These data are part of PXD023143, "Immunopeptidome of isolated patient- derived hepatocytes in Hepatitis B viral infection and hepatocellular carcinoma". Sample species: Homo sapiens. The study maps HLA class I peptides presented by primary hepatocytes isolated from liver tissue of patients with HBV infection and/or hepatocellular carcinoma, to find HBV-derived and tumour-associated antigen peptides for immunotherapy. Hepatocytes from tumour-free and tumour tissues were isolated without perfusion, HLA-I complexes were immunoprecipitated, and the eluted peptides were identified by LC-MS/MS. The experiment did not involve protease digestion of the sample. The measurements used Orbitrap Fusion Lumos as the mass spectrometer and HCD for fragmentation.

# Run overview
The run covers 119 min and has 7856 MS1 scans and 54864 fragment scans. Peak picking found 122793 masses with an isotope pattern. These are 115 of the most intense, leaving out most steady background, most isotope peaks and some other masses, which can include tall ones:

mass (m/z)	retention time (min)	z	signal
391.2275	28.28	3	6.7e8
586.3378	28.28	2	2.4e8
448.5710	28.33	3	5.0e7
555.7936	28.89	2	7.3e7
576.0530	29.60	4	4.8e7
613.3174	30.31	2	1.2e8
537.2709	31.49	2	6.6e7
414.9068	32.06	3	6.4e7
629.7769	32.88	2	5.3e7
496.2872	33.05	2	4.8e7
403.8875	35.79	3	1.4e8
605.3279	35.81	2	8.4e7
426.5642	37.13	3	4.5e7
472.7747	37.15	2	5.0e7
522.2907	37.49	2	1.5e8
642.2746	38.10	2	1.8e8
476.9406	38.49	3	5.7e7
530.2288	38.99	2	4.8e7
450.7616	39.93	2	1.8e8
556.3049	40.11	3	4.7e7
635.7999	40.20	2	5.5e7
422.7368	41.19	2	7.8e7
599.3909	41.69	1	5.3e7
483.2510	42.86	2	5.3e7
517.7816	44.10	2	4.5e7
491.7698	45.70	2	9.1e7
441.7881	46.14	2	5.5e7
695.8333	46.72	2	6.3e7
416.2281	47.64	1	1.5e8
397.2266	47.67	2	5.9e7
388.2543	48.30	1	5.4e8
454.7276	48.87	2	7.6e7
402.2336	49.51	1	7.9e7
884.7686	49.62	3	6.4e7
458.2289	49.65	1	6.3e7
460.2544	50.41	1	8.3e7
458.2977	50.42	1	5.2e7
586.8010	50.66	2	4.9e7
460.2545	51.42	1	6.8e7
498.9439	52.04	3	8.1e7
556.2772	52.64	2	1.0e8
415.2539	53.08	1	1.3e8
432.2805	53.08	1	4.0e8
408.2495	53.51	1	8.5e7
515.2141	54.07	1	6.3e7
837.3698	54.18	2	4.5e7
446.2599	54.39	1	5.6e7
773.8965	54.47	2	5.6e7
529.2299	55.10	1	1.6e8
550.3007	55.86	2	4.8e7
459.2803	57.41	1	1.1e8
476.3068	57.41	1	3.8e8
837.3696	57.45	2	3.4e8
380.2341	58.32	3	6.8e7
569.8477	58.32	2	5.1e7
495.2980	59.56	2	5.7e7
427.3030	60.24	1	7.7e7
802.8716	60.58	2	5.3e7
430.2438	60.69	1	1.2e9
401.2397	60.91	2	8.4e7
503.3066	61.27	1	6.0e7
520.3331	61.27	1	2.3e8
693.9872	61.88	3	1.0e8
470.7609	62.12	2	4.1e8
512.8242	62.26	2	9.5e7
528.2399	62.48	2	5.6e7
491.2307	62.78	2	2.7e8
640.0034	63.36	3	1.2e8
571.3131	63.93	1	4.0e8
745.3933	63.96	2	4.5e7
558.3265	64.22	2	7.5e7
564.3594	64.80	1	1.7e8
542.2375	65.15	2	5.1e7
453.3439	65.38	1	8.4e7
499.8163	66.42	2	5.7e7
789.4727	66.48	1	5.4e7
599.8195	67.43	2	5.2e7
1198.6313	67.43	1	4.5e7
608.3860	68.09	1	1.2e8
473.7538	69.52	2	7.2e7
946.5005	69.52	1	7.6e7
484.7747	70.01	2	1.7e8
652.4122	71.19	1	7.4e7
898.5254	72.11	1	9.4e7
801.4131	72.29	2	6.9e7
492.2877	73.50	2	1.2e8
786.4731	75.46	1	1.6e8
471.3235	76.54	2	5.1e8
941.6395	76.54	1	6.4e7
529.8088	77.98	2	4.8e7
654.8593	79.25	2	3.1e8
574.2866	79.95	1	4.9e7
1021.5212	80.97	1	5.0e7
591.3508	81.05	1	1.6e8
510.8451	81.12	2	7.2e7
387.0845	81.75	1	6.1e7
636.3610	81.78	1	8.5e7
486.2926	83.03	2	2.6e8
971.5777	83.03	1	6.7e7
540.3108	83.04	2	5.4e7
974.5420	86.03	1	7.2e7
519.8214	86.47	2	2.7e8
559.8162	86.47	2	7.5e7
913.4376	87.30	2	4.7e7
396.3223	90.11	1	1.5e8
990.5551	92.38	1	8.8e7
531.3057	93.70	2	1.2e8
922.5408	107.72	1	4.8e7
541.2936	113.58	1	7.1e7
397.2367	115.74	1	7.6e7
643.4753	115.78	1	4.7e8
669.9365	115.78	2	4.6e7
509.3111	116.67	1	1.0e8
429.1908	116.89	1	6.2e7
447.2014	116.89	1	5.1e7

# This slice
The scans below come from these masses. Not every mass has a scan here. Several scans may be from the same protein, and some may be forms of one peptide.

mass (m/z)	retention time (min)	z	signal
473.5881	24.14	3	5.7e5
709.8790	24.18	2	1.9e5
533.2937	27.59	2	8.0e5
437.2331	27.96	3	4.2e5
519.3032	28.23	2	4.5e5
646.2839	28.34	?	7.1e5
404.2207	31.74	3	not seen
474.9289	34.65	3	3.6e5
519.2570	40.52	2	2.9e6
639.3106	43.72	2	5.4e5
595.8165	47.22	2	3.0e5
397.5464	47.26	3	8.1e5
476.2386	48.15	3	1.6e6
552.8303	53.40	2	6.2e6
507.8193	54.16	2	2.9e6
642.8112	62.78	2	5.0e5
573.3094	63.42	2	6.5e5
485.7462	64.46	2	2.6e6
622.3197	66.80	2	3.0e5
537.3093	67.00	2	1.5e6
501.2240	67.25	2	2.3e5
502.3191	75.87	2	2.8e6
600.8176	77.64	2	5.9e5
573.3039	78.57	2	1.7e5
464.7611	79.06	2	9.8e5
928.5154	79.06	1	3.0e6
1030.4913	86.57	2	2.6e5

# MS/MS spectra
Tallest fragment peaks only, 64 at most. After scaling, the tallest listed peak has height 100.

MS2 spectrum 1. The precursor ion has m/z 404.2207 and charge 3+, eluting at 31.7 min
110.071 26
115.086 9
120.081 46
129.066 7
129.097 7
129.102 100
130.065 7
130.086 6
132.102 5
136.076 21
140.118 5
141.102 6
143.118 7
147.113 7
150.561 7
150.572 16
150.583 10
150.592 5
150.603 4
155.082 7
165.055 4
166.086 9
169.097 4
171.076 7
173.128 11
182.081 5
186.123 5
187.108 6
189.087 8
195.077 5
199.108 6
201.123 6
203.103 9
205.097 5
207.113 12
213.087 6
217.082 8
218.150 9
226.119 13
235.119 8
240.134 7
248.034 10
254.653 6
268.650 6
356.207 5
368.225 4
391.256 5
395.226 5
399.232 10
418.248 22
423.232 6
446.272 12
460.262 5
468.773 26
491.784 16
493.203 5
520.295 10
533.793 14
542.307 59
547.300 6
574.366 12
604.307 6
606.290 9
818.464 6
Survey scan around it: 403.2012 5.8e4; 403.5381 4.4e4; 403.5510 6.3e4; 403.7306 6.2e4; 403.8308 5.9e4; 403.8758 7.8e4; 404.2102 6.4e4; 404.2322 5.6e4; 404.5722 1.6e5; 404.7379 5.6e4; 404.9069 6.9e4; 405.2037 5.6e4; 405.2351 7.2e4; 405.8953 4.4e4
Fragment matches: none made
Top hit: unidentified

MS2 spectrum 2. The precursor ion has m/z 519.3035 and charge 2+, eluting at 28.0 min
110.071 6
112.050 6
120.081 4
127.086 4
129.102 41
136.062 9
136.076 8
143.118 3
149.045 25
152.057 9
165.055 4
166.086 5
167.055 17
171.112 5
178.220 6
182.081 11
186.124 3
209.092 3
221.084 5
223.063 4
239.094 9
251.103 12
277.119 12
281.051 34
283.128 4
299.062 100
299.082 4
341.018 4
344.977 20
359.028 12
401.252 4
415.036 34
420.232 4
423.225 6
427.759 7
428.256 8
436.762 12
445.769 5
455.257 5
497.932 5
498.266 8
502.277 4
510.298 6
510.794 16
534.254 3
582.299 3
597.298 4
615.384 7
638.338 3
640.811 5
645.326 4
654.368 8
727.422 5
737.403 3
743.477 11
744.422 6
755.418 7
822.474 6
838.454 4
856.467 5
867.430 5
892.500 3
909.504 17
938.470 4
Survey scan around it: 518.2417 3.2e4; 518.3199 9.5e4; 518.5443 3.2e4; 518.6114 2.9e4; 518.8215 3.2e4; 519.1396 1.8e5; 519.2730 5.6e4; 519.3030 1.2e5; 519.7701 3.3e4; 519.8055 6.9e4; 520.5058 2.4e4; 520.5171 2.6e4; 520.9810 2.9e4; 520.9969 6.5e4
Fragment matches: y1 +F 166.086 | y3 +KE 423.225 | y7 822.474 | y8 +S 909.504 | y8^2 455.257 | b4 401.252 | b6 +TL 615.384 | b7 +K 743.477 | b8^2 +E 436.762 | y2-H2O 277.119 | b8-H2O^2 427.759 | b8-NH3^2 428.256 | parent-H2O^2 510.298 | parent-NH3^2 510.794 | imm(F) 120.081
Top hit: KSGKTLKEF [99%]
From: WD40 repeat-containing protein SMU1 (SMU1, Q2TAY7)

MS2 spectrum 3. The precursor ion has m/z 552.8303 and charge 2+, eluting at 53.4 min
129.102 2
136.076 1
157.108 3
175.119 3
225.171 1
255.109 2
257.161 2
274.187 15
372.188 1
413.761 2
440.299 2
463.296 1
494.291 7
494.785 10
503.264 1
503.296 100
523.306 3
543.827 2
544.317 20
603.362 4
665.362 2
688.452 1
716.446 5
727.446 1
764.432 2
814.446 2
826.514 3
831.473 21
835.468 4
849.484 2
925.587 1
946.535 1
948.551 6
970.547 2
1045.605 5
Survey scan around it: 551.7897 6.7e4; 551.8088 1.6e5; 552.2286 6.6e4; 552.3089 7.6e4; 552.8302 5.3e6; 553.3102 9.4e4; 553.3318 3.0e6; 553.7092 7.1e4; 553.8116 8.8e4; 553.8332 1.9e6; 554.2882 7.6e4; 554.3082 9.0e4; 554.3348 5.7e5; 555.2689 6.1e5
Fragment matches: y2 +RV 274.187 | y5 +YID 665.362 | y6 +V 764.432 | y7 +A 835.468 | y8 +L 948.551 | b4 440.299 | b5 +Y 603.362 | b6 +I 716.446 | b7 +D 831.473 | b8^2 +R 494.291 | y2-NH3 257.161 | y3-NH3 372.188 | b7-NH3 814.446 | b8-NH3 970.547 | a6 688.452 | parent-H2O^2 543.827 | parent-NH3^2 544.317 | imm(Y) 136.076
Top hit: RLAVYIDRV [99%]
From: Prelamin-A/C (LMNA, P02545)

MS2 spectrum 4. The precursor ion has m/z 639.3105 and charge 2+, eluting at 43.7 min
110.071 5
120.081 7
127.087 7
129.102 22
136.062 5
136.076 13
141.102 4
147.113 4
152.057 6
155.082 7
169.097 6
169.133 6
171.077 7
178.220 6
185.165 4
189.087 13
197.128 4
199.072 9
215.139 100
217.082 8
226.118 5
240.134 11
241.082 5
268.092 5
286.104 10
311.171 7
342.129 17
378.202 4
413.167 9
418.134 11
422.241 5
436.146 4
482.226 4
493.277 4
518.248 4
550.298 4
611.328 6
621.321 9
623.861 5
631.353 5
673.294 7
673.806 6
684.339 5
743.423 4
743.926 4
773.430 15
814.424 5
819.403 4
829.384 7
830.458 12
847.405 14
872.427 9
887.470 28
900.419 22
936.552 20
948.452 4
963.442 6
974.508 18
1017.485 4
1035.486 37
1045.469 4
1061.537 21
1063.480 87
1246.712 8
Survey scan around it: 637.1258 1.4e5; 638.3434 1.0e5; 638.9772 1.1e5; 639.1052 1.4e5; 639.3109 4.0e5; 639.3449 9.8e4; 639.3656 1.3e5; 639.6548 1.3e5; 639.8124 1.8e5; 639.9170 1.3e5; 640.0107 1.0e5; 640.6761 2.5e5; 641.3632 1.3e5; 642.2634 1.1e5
Fragment matches: y2 +PV 215.139 | y3 +Y 378.202 | y7 773.430 | y8 +G 830.458 | y9 +G 887.470 | y10 +S 974.508 | y11 +S 1061.537 | b2 +DT 217.082 | b9 829.384 | b10 +A 900.419 | b11 +Y 1063.480 | y2-H2O 197.128 | b2-H2O 199.072 | b3-H2O 286.104 | b11-H2O 1045.469 | a2 189.087 | a10 872.427 | a11 1035.486 | internal GP-CO 127.087 | internal PA-CO 141.102 | internal GP 155.082 | internal PA 169.097 | internal GPA 226.118 | imm(Y) 136.076
Top hit: DTSSGGPARAYPV [99%]
From: Protein transport protein Sec61 subunit alpha isoform 1 (SEC61A1, P61619)

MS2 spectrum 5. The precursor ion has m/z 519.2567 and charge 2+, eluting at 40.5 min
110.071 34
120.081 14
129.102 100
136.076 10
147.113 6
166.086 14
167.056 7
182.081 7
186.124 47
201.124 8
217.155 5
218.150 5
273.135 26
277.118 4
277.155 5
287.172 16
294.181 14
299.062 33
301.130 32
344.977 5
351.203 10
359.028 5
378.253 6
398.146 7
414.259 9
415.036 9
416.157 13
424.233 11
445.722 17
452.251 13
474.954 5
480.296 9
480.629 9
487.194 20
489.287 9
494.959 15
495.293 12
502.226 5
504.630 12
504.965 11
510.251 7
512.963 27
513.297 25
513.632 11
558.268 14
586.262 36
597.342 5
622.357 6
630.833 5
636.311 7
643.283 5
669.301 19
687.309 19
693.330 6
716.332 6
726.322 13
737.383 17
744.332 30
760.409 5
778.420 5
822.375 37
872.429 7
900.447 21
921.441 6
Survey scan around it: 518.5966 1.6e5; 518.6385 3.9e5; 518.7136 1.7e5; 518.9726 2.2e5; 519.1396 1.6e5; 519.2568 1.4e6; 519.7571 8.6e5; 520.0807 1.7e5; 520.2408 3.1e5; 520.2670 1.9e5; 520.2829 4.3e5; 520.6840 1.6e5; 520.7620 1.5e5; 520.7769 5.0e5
Fragment matches: y1 +F 166.086 | y2 +K 294.181 | y3 +G 351.203 | y4 +T 452.251 | y6 +AV 622.357 | y7 +D 737.383 | y8 +Y 900.447 | b2 +HY 301.130 | b3 +D 416.157 | b4 +A 487.194 | b5 +V 586.262 | b6 +T 687.309 | b7 +G 744.332 | b8 +K 872.429 | y2-NH3 277.155 | b3-H2O 398.146 | b6-H2O 669.301 | b7-H2O 726.322 | a2 273.135 | a5 558.268 | a7 716.332 | parent-H2O^2 510.251 | internal GK 186.124 | internal VT 201.124 | internal TGK 287.172 | imm(H) 110.071 | imm(F) 120.081 | imm(Y) 136.076
Top hit: HYDAVTGKF [99%]
From: Complement C1q tumor necrosis factor-related protein 5 (C1QTNF5, Q9BXJ0)

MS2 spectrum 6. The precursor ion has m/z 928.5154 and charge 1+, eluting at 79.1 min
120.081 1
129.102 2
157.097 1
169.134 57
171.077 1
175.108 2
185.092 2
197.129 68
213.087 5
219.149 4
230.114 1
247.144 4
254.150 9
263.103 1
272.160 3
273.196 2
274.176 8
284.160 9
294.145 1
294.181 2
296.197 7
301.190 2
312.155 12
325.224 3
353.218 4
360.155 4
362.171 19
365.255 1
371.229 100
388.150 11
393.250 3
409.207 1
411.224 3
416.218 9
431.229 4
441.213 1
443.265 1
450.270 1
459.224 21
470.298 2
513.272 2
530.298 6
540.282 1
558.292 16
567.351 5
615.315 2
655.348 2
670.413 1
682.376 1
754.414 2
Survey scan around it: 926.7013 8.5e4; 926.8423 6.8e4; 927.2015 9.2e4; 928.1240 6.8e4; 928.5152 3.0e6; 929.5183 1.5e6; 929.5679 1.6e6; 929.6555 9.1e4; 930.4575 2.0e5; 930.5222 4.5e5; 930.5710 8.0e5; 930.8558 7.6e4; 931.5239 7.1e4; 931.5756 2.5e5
Fragment matches: y2 +GV 175.108 | y3 +V 274.176 | y4 +P 371.229 | y5 +V 470.298 | y6 +P 567.351 | y7 +D 682.376 | b2 +VF 247.144 | b3 +D 362.171 | b4 +P 459.224 | b5 +V 558.292 | b6 +P 655.348 | b7 +V 754.414 | y2-H2O 157.097 | y4-H2O 353.218 | b4-H2O 441.213 | b5-H2O 540.282 | a2 219.149 | a4 431.229 | a5 530.298 | internal PV-CO 169.134 | internal DP-CO 185.092 | internal PV 197.129 | internal DP 213.087 | internal PVG 254.150 | internal FD 263.103 | internal PVP 294.181 | internal VPV 296.197 | internal DPV 312.155 | internal FDP 360.155 | internal PVPV 393.250 | internal DPVP 409.207 | internal PVPVG 450.270 | imm(F) 120.081
Top hit: VFDPVPVGV [99%]
From: ATP-dependent RNA helicase A (DHX9, Q08211)

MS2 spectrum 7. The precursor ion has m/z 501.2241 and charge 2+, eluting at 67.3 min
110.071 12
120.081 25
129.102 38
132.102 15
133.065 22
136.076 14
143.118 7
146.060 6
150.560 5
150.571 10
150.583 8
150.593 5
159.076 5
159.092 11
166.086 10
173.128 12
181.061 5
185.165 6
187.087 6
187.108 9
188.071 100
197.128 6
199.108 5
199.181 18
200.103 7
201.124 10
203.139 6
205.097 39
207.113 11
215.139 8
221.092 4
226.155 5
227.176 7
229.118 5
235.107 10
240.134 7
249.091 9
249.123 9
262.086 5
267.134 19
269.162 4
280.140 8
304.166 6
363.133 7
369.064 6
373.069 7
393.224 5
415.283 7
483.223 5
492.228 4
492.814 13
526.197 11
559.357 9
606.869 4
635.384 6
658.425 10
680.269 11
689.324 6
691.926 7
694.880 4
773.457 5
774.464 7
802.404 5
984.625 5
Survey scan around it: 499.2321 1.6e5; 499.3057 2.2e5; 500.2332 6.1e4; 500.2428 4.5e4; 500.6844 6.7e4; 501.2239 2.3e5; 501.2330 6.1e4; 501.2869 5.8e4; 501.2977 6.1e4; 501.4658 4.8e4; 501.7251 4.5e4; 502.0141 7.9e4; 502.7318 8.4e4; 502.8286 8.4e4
Fragment matches: y1 +W 205.097 | y2 +V 304.166 | b2 +M(ox)T 249.091 | b3 +N 363.133 | b4 +Y 526.197 | y1-H2O 187.087 | b6-H2O 680.269 | a2 221.092 | imm(Y) 136.076 | imm(W) 159.092
Top hit: M(ox)TNYATVW [99%]
From: ATP-dependent RNA helicase A (DHX9, Q08211)

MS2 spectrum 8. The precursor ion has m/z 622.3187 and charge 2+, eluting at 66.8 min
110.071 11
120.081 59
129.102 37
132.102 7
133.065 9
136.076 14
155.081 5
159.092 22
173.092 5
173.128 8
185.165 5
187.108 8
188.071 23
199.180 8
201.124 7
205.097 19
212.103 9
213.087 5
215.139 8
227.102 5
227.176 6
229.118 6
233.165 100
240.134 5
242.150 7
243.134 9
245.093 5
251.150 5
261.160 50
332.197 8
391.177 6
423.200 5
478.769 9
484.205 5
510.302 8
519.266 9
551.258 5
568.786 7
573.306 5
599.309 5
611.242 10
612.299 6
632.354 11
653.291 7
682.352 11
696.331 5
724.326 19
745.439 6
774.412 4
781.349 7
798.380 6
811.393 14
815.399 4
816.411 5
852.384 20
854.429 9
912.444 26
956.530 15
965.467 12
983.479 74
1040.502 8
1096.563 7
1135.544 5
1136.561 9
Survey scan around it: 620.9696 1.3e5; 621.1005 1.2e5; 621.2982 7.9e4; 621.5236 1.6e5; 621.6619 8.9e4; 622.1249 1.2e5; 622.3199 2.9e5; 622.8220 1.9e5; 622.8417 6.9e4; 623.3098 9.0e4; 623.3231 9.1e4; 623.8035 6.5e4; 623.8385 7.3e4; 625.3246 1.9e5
Fragment matches: y1 +L 132.102 | y4 +HLQ 510.302 | y6 +GD 682.352 | y7 +E 811.393 | y8 +T 912.444 | y9 +A 983.479 | y10 +L 1096.563 | b2 +FL 261.160 | b3 +A 332.197 | y2-H2O 242.150 | y2-NH3 243.134 | y9-H2O 965.467 | a2 233.165 | internal AT-H2O 155.081 | internal AT 173.092 | internal HL 251.150 | internal GDHL 423.200 | imm(H) 110.071 | imm(F) 120.081
Top hit: FLATEGDHLQL [99%]
From: Palmitoyl-protein thioesterase 1 (PPT1, P50897)

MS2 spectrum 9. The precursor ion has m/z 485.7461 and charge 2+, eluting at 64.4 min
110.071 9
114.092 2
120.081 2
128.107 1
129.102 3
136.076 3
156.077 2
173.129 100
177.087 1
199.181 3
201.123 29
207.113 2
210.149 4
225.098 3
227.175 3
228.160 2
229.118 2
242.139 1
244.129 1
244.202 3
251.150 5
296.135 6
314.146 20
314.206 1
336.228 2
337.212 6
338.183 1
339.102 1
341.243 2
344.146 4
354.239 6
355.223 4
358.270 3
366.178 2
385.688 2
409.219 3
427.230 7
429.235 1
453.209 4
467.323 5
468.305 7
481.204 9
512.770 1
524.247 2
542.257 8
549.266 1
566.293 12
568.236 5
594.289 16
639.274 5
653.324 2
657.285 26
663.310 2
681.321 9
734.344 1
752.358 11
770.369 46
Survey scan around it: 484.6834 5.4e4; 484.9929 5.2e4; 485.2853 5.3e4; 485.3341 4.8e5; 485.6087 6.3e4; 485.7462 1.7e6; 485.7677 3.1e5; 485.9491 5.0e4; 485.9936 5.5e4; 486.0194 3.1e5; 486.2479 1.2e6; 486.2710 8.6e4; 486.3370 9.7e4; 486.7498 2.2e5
Fragment matches: y2 +SA 177.087 | y3 +H 314.146 | y4 +L 427.230 | y5 +D 542.257 | y6 +D 657.285 | y7 +L 770.369 | y7^2 385.688 | b2 +SL 201.123 | b3 +L 314.206 | b4 +D 429.235 | y3-H2O 296.135 | y4-H2O 409.219 | y5-H2O 524.247 | y6-H2O 639.274 | y7-H2O 752.358 | a2 173.129 | internal LL-CO 199.181 | internal HS 225.098 | internal LL 227.175 | internal LD 229.118 | internal LH 251.150 | internal LHS 338.183 | internal LDD 344.146 | internal DLH 366.178 | internal DLHS 453.209 | internal DDLH 481.204 | imm(H) 110.071
Top hit: SLLDDLHSA [99%]
From: Protein zyg-11 homolog B (ZYG11B, Q9C0D3)

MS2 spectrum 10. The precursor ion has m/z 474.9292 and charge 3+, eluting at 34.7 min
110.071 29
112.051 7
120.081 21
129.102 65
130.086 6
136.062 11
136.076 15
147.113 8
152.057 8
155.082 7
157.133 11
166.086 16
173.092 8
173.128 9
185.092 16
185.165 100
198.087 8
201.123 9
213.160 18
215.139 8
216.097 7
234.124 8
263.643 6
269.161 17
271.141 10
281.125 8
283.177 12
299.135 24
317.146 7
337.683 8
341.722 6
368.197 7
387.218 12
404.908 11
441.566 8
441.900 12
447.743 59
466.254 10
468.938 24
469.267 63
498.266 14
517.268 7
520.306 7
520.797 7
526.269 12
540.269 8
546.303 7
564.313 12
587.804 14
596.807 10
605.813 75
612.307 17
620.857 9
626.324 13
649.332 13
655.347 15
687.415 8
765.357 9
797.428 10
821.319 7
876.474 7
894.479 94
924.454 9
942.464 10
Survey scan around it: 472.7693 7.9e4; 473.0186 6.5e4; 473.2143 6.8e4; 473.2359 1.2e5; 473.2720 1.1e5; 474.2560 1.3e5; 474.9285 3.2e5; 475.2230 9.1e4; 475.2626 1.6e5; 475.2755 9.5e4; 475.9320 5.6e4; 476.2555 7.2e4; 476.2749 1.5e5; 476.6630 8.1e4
Fragment matches: y2 +HL 269.161 | y4 +QT 498.266 | y6 +GG 612.307 | y8 +GK 797.428 | y9 +P 894.479 | y9^2 447.743 | y13^2 605.813 | y14^2 +V 655.347 | b2 +LV 213.160 | y9-H2O 876.474 | y13-H2O^2 596.807 | a2 185.165 | internal PG 155.082 | internal GGT-H2O 198.087 | internal GGT 216.097 | internal PGK 283.177 | internal GGTT 317.146 | imm(H) 110.071
Top hit: LVGGTTPGKGGQTHL [99%]
From: Succinate--CoA ligase [ADP/GDP-forming] subunit alpha, mitochondrial (SUCLG1, P53597)

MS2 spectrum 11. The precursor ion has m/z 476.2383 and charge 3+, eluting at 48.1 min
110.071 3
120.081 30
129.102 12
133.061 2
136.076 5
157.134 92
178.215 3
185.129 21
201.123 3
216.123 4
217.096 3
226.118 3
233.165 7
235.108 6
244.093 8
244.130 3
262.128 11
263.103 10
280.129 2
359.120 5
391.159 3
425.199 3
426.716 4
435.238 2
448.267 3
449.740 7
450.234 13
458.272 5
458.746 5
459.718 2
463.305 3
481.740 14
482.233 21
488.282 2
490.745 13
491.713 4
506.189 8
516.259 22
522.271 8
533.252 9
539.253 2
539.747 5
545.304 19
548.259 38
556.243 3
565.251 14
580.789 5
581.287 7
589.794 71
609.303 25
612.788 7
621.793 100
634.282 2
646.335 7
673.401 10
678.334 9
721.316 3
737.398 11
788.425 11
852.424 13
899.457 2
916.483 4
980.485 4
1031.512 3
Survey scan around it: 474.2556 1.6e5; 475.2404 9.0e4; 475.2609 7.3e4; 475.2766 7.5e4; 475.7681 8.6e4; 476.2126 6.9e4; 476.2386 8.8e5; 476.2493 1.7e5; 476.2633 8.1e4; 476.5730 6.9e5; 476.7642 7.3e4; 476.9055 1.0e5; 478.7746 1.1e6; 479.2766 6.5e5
Fragment matches: y3 +M(ox)RL 435.238 | y4 +S 522.271 | y5 +S 609.303 | y6 +K 737.398 | y7 +D 852.424 | y7^2 426.716 | y8 +Q 980.485 | y8^2 490.745 | y9^2 +D 548.259 | y10^2 +F 621.793 | y11^2 +L 678.334 | b2 +AL 185.129 | y4-CH4SO 458.272 | y5-CH4SO 545.304 | y6-CH4SO 673.401 | y7-CH4SO 788.425 | y8-CH4SO 916.483 | y8-CH4SO^2 458.746 | y8-H2O^2 481.740 | y8-NH3^2 482.233 | y9-CH4SO 1031.512 | y9-CH4SO^2 516.259 | y9-H2O^2 539.253 | y9-NH3^2 539.747 | y10-CH4SO^2 589.794 | y10-H2O^2 612.788 | y11-CH4SO^2 646.335 | a2 157.134 | internal FD-CO 235.108 | internal DQ 244.093 | internal DK 244.130 | internal FD 263.103 | internal DQD 359.120 | internal FDQ 391.159 | internal FDQD 506.189 | imm(F) 120.081
Top hit: ALFDQDKSSM(ox)RL [99%]
From: Copine-2 (CPNE2, Q96FN4)

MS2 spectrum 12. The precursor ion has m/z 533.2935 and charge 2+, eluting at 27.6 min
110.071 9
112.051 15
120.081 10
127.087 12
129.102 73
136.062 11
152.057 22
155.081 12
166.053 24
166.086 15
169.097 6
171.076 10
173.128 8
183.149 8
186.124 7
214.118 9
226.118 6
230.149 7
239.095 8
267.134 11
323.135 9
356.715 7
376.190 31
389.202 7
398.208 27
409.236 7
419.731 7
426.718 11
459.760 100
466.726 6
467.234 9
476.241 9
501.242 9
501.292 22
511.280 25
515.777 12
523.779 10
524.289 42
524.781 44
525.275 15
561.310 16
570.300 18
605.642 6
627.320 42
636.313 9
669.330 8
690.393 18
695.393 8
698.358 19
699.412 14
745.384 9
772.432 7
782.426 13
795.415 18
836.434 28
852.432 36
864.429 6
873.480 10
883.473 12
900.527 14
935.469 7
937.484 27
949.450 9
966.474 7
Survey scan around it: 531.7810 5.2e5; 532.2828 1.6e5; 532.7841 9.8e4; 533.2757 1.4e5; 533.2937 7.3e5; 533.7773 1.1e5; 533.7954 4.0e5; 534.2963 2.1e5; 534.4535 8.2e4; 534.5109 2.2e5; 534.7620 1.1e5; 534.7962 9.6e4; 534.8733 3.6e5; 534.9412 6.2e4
Fragment matches: y1 +M(ox) 166.053 | y3 +PI 376.190 | y5 +GK 561.310 | y7 +FQ 836.434 | y8 +T 937.484 | b2 +KT 230.149 | b6 690.393 | b8 +PI 900.527 | y7-CH4SO 772.432 | y8-CH4SO 873.480 | parent-CH4SO^2 501.292 | parent-H2O^2 524.289 | parent-NH3^2 524.781 | imm(F) 120.081
Top hit: KTFQGKPIM(ox) [99%]
From: La-related protein 4 (LARP4, Q71RC2)

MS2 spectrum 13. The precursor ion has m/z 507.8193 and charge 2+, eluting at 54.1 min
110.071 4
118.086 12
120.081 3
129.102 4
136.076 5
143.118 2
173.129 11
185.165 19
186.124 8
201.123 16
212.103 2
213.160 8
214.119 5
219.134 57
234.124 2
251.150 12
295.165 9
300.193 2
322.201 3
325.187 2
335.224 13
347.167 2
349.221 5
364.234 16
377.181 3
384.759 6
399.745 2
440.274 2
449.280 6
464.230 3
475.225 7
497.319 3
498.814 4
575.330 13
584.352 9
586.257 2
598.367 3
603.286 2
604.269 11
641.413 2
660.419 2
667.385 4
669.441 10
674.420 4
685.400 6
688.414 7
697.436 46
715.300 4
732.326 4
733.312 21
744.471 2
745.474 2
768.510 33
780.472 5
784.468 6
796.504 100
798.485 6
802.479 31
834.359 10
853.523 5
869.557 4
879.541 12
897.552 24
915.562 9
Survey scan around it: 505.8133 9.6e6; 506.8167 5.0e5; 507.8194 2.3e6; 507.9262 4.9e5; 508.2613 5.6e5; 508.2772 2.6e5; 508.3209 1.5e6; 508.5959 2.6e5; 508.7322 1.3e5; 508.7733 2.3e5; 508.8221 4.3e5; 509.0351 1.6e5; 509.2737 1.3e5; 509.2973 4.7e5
Fragment matches: y1 +V 118.086 | y2 +T 219.134 | y6 674.420 | y7 +Q 802.479 | y8 +L 915.562 | b2 +VL 213.160 | b4 +QR 497.319 | b5 +S 584.352 | b6 +L 697.436 | b6^2 349.221 | b7 +V 796.504 | b8 +T 897.552 | b8^2 449.280 | y2-H2O 201.123 | y3-H2O 300.193 | y7-H2O 784.468 | b8-H2O 879.541 | b8-H2O^2 440.274 | a2 185.165 | a6 669.441 | a7 768.510 | a8 869.557 | parent-H2O^2 498.814
Top hit: VLQRSLVTV [99%]
From: Exocyst complex component 3 (EXOC3, O60645)

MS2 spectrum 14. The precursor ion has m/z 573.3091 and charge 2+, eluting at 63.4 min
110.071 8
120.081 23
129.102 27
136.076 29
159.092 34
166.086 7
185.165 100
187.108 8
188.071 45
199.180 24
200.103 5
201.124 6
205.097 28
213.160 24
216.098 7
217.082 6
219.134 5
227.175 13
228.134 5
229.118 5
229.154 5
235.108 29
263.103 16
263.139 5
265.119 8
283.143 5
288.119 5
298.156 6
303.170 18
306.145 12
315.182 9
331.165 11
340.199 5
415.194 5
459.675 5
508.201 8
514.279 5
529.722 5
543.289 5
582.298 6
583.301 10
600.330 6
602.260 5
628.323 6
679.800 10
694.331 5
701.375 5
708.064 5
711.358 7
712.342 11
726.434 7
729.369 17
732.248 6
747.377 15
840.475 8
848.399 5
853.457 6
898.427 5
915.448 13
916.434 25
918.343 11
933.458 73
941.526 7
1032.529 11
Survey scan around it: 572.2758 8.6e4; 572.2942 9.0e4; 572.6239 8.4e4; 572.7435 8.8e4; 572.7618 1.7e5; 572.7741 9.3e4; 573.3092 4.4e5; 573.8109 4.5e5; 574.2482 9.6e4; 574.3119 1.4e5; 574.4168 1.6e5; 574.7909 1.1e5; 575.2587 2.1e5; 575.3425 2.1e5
Fragment matches: y1 +W 205.097 | y2 +T 306.145 | y6 747.377 | y7 +W 933.458 | y8 +V 1032.529 | b2 +LV 213.160 | b6 726.434 | b7 +N 840.475 | b8 +T 941.526 | y5-NH3 602.260 | y6-H2O 729.369 | y7-H2O 915.448 | y7-NH3 916.434 | a2 185.165 | internal AQ 200.103 | internal NT 216.098 | internal WK 315.182 | internal AQNT 415.194 | internal WKAQ 514.279 | imm(W) 159.092
Top hit: LVWKAQNTW [99%]
From: Prelamin-A/C (LMNA, P02545)

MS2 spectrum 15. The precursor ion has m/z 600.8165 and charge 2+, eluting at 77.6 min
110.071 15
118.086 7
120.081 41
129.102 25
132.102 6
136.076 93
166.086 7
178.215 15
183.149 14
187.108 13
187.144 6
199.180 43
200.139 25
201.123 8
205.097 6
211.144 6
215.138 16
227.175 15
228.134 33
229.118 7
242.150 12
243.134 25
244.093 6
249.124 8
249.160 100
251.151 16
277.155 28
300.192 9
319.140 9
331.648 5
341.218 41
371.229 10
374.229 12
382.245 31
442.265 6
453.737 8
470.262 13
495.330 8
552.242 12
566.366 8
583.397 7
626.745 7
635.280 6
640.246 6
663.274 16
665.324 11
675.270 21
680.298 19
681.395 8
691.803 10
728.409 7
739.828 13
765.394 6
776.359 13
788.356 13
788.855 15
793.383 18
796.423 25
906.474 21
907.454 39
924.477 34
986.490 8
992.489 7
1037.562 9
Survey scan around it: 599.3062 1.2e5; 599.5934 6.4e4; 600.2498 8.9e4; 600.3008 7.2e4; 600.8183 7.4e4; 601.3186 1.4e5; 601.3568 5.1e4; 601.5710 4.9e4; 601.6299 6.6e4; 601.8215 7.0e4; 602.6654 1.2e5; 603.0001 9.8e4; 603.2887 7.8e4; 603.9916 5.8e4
Fragment matches: y1 +L 132.102 | y3 +HL 382.245 | y4 +L 495.330 | y5 +A 566.366 | y6 +D 681.395 | y7 +D 796.423 | y8 +Q 924.477 | y9 +L 1037.562 | b2 +YL 277.155 | y2-H2O 227.175 | y8-H2O 906.474 | y8-NH3 907.454 | y8-H2O^2 453.737 | a2 249.160 | imm(H) 110.071 | imm(Y) 136.076
Top hit: YLQDDALHLL [99%]
From: Cerebral cavernous malformations 2 protein-like (CCM2L, Q9NUG4)

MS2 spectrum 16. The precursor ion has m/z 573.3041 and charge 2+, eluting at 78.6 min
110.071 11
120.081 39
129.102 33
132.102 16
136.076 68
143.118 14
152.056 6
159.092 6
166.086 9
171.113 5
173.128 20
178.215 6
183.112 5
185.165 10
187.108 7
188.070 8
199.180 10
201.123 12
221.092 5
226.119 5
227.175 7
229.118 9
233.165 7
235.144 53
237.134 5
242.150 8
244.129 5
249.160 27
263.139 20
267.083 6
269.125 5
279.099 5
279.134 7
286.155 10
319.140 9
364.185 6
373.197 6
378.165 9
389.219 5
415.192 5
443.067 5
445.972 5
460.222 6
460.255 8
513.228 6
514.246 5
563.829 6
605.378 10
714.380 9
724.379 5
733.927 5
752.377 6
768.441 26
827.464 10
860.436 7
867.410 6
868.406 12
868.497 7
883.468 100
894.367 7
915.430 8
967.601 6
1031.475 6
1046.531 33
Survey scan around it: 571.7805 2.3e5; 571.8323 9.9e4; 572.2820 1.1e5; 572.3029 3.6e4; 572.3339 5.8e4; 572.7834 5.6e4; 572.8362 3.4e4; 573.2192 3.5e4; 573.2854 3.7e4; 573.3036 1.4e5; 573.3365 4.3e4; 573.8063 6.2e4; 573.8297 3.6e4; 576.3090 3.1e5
Fragment matches: y1 +L 132.102 | y5 605.378 | y6 +Y 768.441 | y7 +D 883.468 | y8 +Y 1046.531 | b2 +VY 263.139 | b3 +D 378.165 | b7 915.430 | a2 235.144 | internal AV-CO 143.118 | internal AV 171.113 | internal YD 279.099 | imm(F) 120.081 | imm(Y) 136.076
Top hit: VYDYFRAVL [99%]
From: Protein farnesyltransferase/geranylgeranyltransferase type-1 subunit alpha (FNTA, P49354)

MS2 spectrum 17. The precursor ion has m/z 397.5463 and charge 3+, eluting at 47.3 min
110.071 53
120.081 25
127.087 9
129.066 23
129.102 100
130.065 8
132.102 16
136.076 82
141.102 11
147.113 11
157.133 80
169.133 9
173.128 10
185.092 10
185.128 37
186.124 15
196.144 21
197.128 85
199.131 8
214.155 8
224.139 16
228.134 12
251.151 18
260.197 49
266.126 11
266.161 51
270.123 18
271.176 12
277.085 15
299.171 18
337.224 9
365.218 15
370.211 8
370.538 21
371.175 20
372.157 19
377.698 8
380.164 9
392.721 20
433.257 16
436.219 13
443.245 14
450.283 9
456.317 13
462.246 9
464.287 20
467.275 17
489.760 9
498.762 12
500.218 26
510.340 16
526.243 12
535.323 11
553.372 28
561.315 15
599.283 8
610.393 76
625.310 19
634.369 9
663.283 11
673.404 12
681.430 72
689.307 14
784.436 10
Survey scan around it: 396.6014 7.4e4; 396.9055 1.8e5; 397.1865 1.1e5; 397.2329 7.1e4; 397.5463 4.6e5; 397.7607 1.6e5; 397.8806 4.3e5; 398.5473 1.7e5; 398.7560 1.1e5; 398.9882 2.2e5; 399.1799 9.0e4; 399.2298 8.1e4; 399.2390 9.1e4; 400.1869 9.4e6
Fragment matches: y1 +I 132.102 | y2 +K 260.197 | y3^2 +H 199.131 | y4 +I 510.340 | y5 +Y 673.404 | y6-H2O 784.436 | y6-H2O^2 392.721 | b2-H2O 224.139 | b3-H2O 371.175 | b3-NH3 372.157 | b4-H2O 500.218 | b5-H2O 663.283 | a2 214.155 | imm(H) 110.071 | imm(Y) 136.076
Top hit: QIM(ox)EYIHKI [99%]
From: Rho guanine nucleotide exchange factor 12 (ARHGEF12, Q9NZN5)

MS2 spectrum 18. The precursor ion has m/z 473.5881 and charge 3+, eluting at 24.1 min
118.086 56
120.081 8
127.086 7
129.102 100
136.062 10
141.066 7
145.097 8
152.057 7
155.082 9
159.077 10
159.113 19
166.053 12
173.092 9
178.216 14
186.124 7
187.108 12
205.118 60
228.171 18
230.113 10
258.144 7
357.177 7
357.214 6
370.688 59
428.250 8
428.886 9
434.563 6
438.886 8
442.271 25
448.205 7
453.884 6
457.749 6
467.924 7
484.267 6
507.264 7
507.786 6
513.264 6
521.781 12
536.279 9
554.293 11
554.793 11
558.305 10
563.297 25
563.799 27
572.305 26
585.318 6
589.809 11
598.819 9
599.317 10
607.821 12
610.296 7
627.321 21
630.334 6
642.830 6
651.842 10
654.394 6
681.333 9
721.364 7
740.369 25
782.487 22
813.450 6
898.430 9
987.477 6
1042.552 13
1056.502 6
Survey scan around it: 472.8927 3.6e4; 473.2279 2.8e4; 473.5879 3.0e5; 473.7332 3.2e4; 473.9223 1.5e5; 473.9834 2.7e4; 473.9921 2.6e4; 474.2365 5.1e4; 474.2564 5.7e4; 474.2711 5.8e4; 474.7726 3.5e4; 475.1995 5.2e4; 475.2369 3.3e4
Fragment matches: y1 +V 118.086 | y2 +S 205.118 | b2 +VK 228.171 | b3 +E 357.214 | b4 +A 428.250 | b7 +KEQ 813.450 | b8^2 +T 457.749 | b10 +GA 1042.552 | b10^2 521.781 | b11^2 +T 572.305 | b12^2 +A 607.821 | y2-H2O 187.108 | y3-H2O 258.144 | b10-NH3^2 513.264 | b11-H2O^2 563.297 | b12-H2O^2 598.819 | b13-NH3^2 642.830 | internal TGA 230.113 | b11-H2O^2 iso1 563.799 | b12-H2O^2 iso1 599.317
Top hit: VKEAKEQTGATASV [99%]
From: Succinate--CoA ligase [ADP/GDP-forming] subunit alpha, mitochondrial (SUCLG1, P53597)

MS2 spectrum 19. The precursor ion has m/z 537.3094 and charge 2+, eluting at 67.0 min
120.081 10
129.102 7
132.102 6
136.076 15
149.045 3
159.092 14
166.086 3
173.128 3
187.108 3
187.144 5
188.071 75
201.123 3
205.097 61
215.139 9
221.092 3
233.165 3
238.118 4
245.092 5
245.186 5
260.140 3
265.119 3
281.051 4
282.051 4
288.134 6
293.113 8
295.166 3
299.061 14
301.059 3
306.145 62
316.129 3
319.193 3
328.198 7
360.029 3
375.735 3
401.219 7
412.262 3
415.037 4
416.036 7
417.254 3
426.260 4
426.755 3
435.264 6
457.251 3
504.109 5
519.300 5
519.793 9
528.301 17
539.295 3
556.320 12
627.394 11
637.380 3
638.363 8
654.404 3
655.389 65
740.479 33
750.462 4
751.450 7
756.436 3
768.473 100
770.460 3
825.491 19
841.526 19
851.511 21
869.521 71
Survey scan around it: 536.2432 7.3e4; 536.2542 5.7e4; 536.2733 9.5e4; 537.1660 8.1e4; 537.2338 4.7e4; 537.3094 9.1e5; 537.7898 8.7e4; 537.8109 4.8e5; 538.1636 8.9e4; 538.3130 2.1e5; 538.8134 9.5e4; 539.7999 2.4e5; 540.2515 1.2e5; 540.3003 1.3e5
Fragment matches: y1 +W 205.097 | y2 +T 306.145 | b4 457.251 | b5 +V 556.320 | b6 +V 655.389 | b6^2 328.198 | b7 +L 768.473 | b8 +T 869.521 | b8^2 435.264 | y2-H2O 288.134 | y3-H2O 401.219 | b5-NH3 539.295 | b6-H2O 637.380 | b6-NH3 638.363 | b6-H2O^2 319.193 | b7-H2O 750.462 | b7-NH3 751.450 | b7-H2O^2 375.735 | b8-H2O 851.511 | b8-H2O^2 426.260 | b8-NH3^2 426.755 | a6 627.394 | a7 740.479 | a8 841.526 | parent-H2O^2 528.301 | internal TV-CO 173.128 | internal LT-CO 187.144 | internal TV 201.123 | internal LT 215.139 | imm(W) 159.092
Top hit: QARTVVLTW [99%]
From: Fibronectin type-III domain-containing protein 3A (FNDC3A, Q9Y2H6)

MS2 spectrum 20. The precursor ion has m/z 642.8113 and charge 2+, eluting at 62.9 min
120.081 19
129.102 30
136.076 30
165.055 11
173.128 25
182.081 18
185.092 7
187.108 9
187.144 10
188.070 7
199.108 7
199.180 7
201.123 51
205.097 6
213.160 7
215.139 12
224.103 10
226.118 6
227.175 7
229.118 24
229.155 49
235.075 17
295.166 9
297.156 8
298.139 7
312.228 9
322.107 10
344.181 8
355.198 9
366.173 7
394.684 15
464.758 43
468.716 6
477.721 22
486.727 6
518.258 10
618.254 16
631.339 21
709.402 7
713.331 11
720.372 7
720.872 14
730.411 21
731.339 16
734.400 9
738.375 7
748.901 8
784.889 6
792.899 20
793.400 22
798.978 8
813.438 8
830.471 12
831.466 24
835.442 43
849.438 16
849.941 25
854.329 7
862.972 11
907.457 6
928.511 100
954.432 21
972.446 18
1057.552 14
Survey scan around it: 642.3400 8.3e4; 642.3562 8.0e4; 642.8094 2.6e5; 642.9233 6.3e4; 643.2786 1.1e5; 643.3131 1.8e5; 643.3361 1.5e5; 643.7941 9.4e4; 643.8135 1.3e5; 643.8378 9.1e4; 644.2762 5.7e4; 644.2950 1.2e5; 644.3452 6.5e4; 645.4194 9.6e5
Fragment matches: y1 +Y 182.081 | y2 +I 295.166 | b2 +SM(ox) 235.075 | b3 +S 322.107 | b6 +PAQ 618.254 | b7 +L 731.339 | y8-NH3 849.438 | b7-H2O 713.331 | b10-H2O 972.446 | imm(Y) 136.076
Top hit: SM(ox)SPAQLGTTIY [98%]
From: Succinate--CoA ligase [ADP/GDP-forming] subunit alpha, mitochondrial (SUCLG1, P53597)
Probably mixed in: DLEPTVIDEVR, 2+, precursor 643.34. Ions: b2 229.118 | y4 518.258 | y5 631.339 | y6 730.411 | y8 928.511 | y9 1057.552

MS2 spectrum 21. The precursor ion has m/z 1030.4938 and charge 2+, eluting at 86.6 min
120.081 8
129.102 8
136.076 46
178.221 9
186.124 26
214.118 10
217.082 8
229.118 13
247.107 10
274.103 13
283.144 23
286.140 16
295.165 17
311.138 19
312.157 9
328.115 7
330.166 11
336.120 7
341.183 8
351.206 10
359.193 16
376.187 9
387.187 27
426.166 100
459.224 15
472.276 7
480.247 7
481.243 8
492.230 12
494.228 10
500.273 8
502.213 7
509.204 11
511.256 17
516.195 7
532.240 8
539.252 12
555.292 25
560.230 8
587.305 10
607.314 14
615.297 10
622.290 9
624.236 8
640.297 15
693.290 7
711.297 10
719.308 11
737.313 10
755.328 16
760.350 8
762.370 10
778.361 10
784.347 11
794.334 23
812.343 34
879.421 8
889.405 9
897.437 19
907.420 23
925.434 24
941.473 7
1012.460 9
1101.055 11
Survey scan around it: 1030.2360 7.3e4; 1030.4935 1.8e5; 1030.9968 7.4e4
Fragment matches: none made
Top hit: unknown

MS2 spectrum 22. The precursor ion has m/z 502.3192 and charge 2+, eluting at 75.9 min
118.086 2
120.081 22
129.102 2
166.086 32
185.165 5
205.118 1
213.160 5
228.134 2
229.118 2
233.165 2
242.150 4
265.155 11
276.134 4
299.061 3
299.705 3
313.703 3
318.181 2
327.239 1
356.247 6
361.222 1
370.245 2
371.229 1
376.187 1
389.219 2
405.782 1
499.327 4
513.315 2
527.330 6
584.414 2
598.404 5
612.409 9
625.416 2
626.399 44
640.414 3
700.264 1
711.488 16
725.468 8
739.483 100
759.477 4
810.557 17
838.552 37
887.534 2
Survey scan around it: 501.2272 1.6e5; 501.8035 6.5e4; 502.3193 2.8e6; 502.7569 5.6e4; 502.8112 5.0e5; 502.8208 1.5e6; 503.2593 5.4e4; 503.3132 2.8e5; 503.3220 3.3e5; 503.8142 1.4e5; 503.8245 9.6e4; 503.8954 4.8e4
Fragment matches: y1 +F 166.086 | y2 +V 265.155 | b5 527.330 | b6 +V 626.399 | b6^2 313.703 | b7 +L 739.483 | b7^2 370.245 | b8 +V 838.552 | a6 598.404 | a7 711.488 | a8 810.557 | internal VL-CO 185.165 | internal VL 213.160 | imm(F) 120.081
Top hit: ISRAVVLVF [95%]
From: Receptor expression-enhancing protein 3 (REEP3, Q6NUK4)
Probably mixed in: KIGSIIFQV, 2+, precursor 502.81. Ions: y1 118.086 | b5 499.327 | b6 612.409 | b7 759.477 | b8 887.534

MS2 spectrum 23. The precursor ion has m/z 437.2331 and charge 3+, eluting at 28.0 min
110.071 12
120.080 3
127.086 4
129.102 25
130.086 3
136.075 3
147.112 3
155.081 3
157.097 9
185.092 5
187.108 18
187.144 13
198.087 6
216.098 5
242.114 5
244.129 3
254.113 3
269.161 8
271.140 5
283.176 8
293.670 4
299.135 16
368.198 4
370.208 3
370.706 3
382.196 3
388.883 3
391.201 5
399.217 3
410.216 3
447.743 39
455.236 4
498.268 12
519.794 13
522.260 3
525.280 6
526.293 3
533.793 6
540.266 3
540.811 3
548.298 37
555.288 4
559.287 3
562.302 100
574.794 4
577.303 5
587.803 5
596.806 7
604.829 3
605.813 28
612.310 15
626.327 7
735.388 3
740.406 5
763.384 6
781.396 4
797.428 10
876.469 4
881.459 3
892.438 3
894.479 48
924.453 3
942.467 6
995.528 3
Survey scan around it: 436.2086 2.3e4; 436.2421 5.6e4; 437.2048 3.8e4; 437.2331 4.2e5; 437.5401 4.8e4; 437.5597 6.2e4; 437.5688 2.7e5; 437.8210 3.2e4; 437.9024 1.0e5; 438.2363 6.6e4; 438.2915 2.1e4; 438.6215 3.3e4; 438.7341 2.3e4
Compared with scan 10, the neutral mass is about 113.09 Da lighter. Recurring here: that scan's y2, y4, y6, y8, y9, y9^2 and y13^2.
Fragment matches: y2 +HL 269.161 | y3 +T 370.208 | y4 +Q 498.268 | y5 +G 555.288 | y6 +G 612.310 | y7 +K 740.406 | y7^2 370.706 | y8 +G 797.428 | y8^2 399.217 | y9 +P 894.479 | y9^2 447.743 | y10 +T 995.528 | y12^2 +GT 577.303 | y13^2 +G 605.813 | b2 +VG 157.097 | y9-H2O 876.469 | y13-H2O^2 596.806 | a2 129.102 | internal PG-CO 127.086 | internal PG 155.081 | internal GGT-H2O 198.087 | internal GGT 216.098 | internal PGK 283.176 | internal PGKGGQ 525.280 | imm(H) 110.071
Top hit: VGGTTPGKGGQTHL [99%]
From: Succinate--CoA ligase [ADP/GDP-forming] subunit alpha, mitochondrial (SUCLG1, P53597)

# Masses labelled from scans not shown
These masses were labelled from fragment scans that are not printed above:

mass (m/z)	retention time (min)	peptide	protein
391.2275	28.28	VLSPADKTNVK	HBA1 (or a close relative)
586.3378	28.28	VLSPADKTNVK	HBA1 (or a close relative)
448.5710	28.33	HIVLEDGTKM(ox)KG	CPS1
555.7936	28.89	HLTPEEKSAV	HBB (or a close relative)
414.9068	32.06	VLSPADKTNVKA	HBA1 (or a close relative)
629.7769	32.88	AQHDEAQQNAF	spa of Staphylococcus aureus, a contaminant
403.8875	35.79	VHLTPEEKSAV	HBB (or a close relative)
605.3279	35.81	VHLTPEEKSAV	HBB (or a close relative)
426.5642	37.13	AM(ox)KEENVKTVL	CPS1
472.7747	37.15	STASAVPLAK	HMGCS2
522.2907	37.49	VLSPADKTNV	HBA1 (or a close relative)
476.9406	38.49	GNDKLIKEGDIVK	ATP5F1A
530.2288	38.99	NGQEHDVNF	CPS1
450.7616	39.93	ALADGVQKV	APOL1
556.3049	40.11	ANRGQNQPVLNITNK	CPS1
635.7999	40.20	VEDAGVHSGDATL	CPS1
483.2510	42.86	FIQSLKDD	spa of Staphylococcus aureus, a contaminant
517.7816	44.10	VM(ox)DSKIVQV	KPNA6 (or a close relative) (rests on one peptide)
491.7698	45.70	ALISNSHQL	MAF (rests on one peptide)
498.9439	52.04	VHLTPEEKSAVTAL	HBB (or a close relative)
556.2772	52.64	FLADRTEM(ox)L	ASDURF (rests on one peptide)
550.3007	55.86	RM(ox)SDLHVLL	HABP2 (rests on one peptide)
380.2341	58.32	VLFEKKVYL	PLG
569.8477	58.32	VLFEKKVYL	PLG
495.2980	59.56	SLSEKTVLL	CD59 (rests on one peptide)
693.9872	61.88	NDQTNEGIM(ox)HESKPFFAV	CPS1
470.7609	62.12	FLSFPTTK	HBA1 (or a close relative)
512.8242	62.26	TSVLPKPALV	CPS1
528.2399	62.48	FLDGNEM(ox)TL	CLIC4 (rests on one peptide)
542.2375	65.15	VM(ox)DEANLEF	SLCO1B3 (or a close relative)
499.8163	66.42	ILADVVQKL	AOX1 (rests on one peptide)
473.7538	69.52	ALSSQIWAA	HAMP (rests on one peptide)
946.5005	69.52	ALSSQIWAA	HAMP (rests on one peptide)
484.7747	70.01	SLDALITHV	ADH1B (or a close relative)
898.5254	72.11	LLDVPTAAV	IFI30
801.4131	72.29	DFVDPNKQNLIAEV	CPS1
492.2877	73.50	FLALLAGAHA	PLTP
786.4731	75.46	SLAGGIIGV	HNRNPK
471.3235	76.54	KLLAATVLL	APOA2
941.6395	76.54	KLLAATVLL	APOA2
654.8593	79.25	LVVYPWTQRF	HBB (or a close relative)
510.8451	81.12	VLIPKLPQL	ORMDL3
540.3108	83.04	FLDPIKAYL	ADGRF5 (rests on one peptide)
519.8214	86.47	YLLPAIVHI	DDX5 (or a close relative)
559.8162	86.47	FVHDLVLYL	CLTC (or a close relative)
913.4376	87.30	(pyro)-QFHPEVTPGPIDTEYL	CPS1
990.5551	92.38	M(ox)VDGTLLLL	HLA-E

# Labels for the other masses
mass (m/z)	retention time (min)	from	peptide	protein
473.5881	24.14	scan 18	VKEAKEQTGATASV	SUCLG1
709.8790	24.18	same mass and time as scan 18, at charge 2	VKEAKEQTGATASV	SUCLG1
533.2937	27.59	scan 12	KTFQGKPIM(ox)	LARP4
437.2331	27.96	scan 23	VGGTTPGKGGQTHL	SUCLG1
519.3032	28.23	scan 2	KSGKTLKEF	SMU1
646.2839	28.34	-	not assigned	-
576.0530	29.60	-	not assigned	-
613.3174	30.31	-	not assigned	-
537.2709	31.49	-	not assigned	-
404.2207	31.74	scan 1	not assigned	-
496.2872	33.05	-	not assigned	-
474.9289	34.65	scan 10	LVGGTTPGKGGQTHL	SUCLG1
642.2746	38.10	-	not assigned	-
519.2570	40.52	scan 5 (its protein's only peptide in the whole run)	HYDAVTGKF	C1QTNF5 (rests on one peptide)
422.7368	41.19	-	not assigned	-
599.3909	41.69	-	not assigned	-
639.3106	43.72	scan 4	DTSSGGPARAYPV	SEC61A1
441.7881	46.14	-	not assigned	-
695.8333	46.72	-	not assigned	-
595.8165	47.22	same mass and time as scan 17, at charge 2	QIM(ox)EYIHKI	ARHGEF12
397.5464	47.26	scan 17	QIM(ox)EYIHKI	ARHGEF12
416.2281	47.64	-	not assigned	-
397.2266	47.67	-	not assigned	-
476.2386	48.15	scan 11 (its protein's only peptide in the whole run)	ALFDQDKSSM(ox)RL	CPNE2 (rests on one peptide)
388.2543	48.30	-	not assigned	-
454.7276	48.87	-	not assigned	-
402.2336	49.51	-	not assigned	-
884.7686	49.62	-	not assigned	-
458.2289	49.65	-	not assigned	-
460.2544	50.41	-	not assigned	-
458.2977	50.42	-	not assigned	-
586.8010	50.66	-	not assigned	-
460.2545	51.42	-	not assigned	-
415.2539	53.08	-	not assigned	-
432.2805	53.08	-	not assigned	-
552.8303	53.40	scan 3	RLAVYIDRV	LMNA
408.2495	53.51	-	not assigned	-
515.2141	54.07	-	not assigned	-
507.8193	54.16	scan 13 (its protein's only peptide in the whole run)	VLQRSLVTV	EXOC3 (rests on one peptide)
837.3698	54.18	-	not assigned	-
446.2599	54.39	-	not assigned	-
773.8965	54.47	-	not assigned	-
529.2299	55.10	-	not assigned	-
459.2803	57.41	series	likely an ethoxylated polymer, one of a series 44.026 Da apart in neutral mass	-
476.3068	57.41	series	likely an ethoxylated polymer, one of a series 44.026 Da apart in neutral mass	-
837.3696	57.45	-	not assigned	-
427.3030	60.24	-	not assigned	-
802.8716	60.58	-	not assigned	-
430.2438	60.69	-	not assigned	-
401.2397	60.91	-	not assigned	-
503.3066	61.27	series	likely an ethoxylated polymer, one of a series 44.026 Da apart in neutral mass	-
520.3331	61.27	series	likely an ethoxylated polymer, one of a series 44.026 Da apart in neutral mass	-
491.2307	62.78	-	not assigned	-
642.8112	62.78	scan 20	SM(ox)SPAQLGTTIY	SUCLG1
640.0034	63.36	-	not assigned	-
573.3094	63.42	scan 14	LVWKAQNTW	LMNA
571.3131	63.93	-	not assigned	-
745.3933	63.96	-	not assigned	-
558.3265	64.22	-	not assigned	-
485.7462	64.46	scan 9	SLLDDLHSA	ZYG11B
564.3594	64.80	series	likely an ethoxylated polymer, one of a series 44.026 Da apart in neutral mass	-
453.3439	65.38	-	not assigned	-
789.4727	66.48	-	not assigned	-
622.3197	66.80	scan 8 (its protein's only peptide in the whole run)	FLATEGDHLQL	PPT1 (rests on one peptide)
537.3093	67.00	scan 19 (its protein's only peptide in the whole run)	QARTVVLTW	FNDC3A (rests on one peptide)
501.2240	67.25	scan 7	M(ox)TNYATVW	DHX9
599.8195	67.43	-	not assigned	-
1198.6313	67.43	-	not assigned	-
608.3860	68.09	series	likely an ethoxylated polymer, one of a series 44.026 Da apart in neutral mass	-
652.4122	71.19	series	likely an ethoxylated polymer, one of a series 44.026 Da apart in neutral mass	-
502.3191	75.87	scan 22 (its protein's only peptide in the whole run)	ISRAVVLVF	REEP3 (rests on one peptide)
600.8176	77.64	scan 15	YLQDDALHLL	CCM2L
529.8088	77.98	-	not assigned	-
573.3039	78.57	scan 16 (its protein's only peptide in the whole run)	VYDYFRAVL	FNTA (rests on one peptide)
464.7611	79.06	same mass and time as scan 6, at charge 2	VFDPVPVGV	DHX9
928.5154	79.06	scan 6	VFDPVPVGV	DHX9
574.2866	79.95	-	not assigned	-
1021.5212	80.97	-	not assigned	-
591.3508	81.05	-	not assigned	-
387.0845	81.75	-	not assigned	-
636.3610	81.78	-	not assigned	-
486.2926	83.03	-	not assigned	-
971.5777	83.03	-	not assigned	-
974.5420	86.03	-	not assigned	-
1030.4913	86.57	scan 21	not assigned	-
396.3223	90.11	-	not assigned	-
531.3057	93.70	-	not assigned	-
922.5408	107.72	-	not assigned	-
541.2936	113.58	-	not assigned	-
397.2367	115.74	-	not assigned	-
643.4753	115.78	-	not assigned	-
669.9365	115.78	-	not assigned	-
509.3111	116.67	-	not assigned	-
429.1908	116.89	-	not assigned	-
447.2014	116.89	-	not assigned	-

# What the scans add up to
- Scans 3 and 14: 2 peptides of Prelamin-A/C (LMNA, P02545). These scans cover residues 41-49 and 512-520 of its 664 residues.
- Scans 6 and 7: 2 peptides of ATP-dependent RNA helicase A (DHX9, Q08211). These scans cover residues 698-706 and 745-752 of its 1270 residues.
- Scans 10, 18, 20 and 23: 4 peptides of Succinate--CoA ligase [ADP/GDP-forming] subunit alpha, mitochondrial (SUCLG1, P53597). These scans cover residues 82-96, 104-117 and 326-337 of its 346 residues.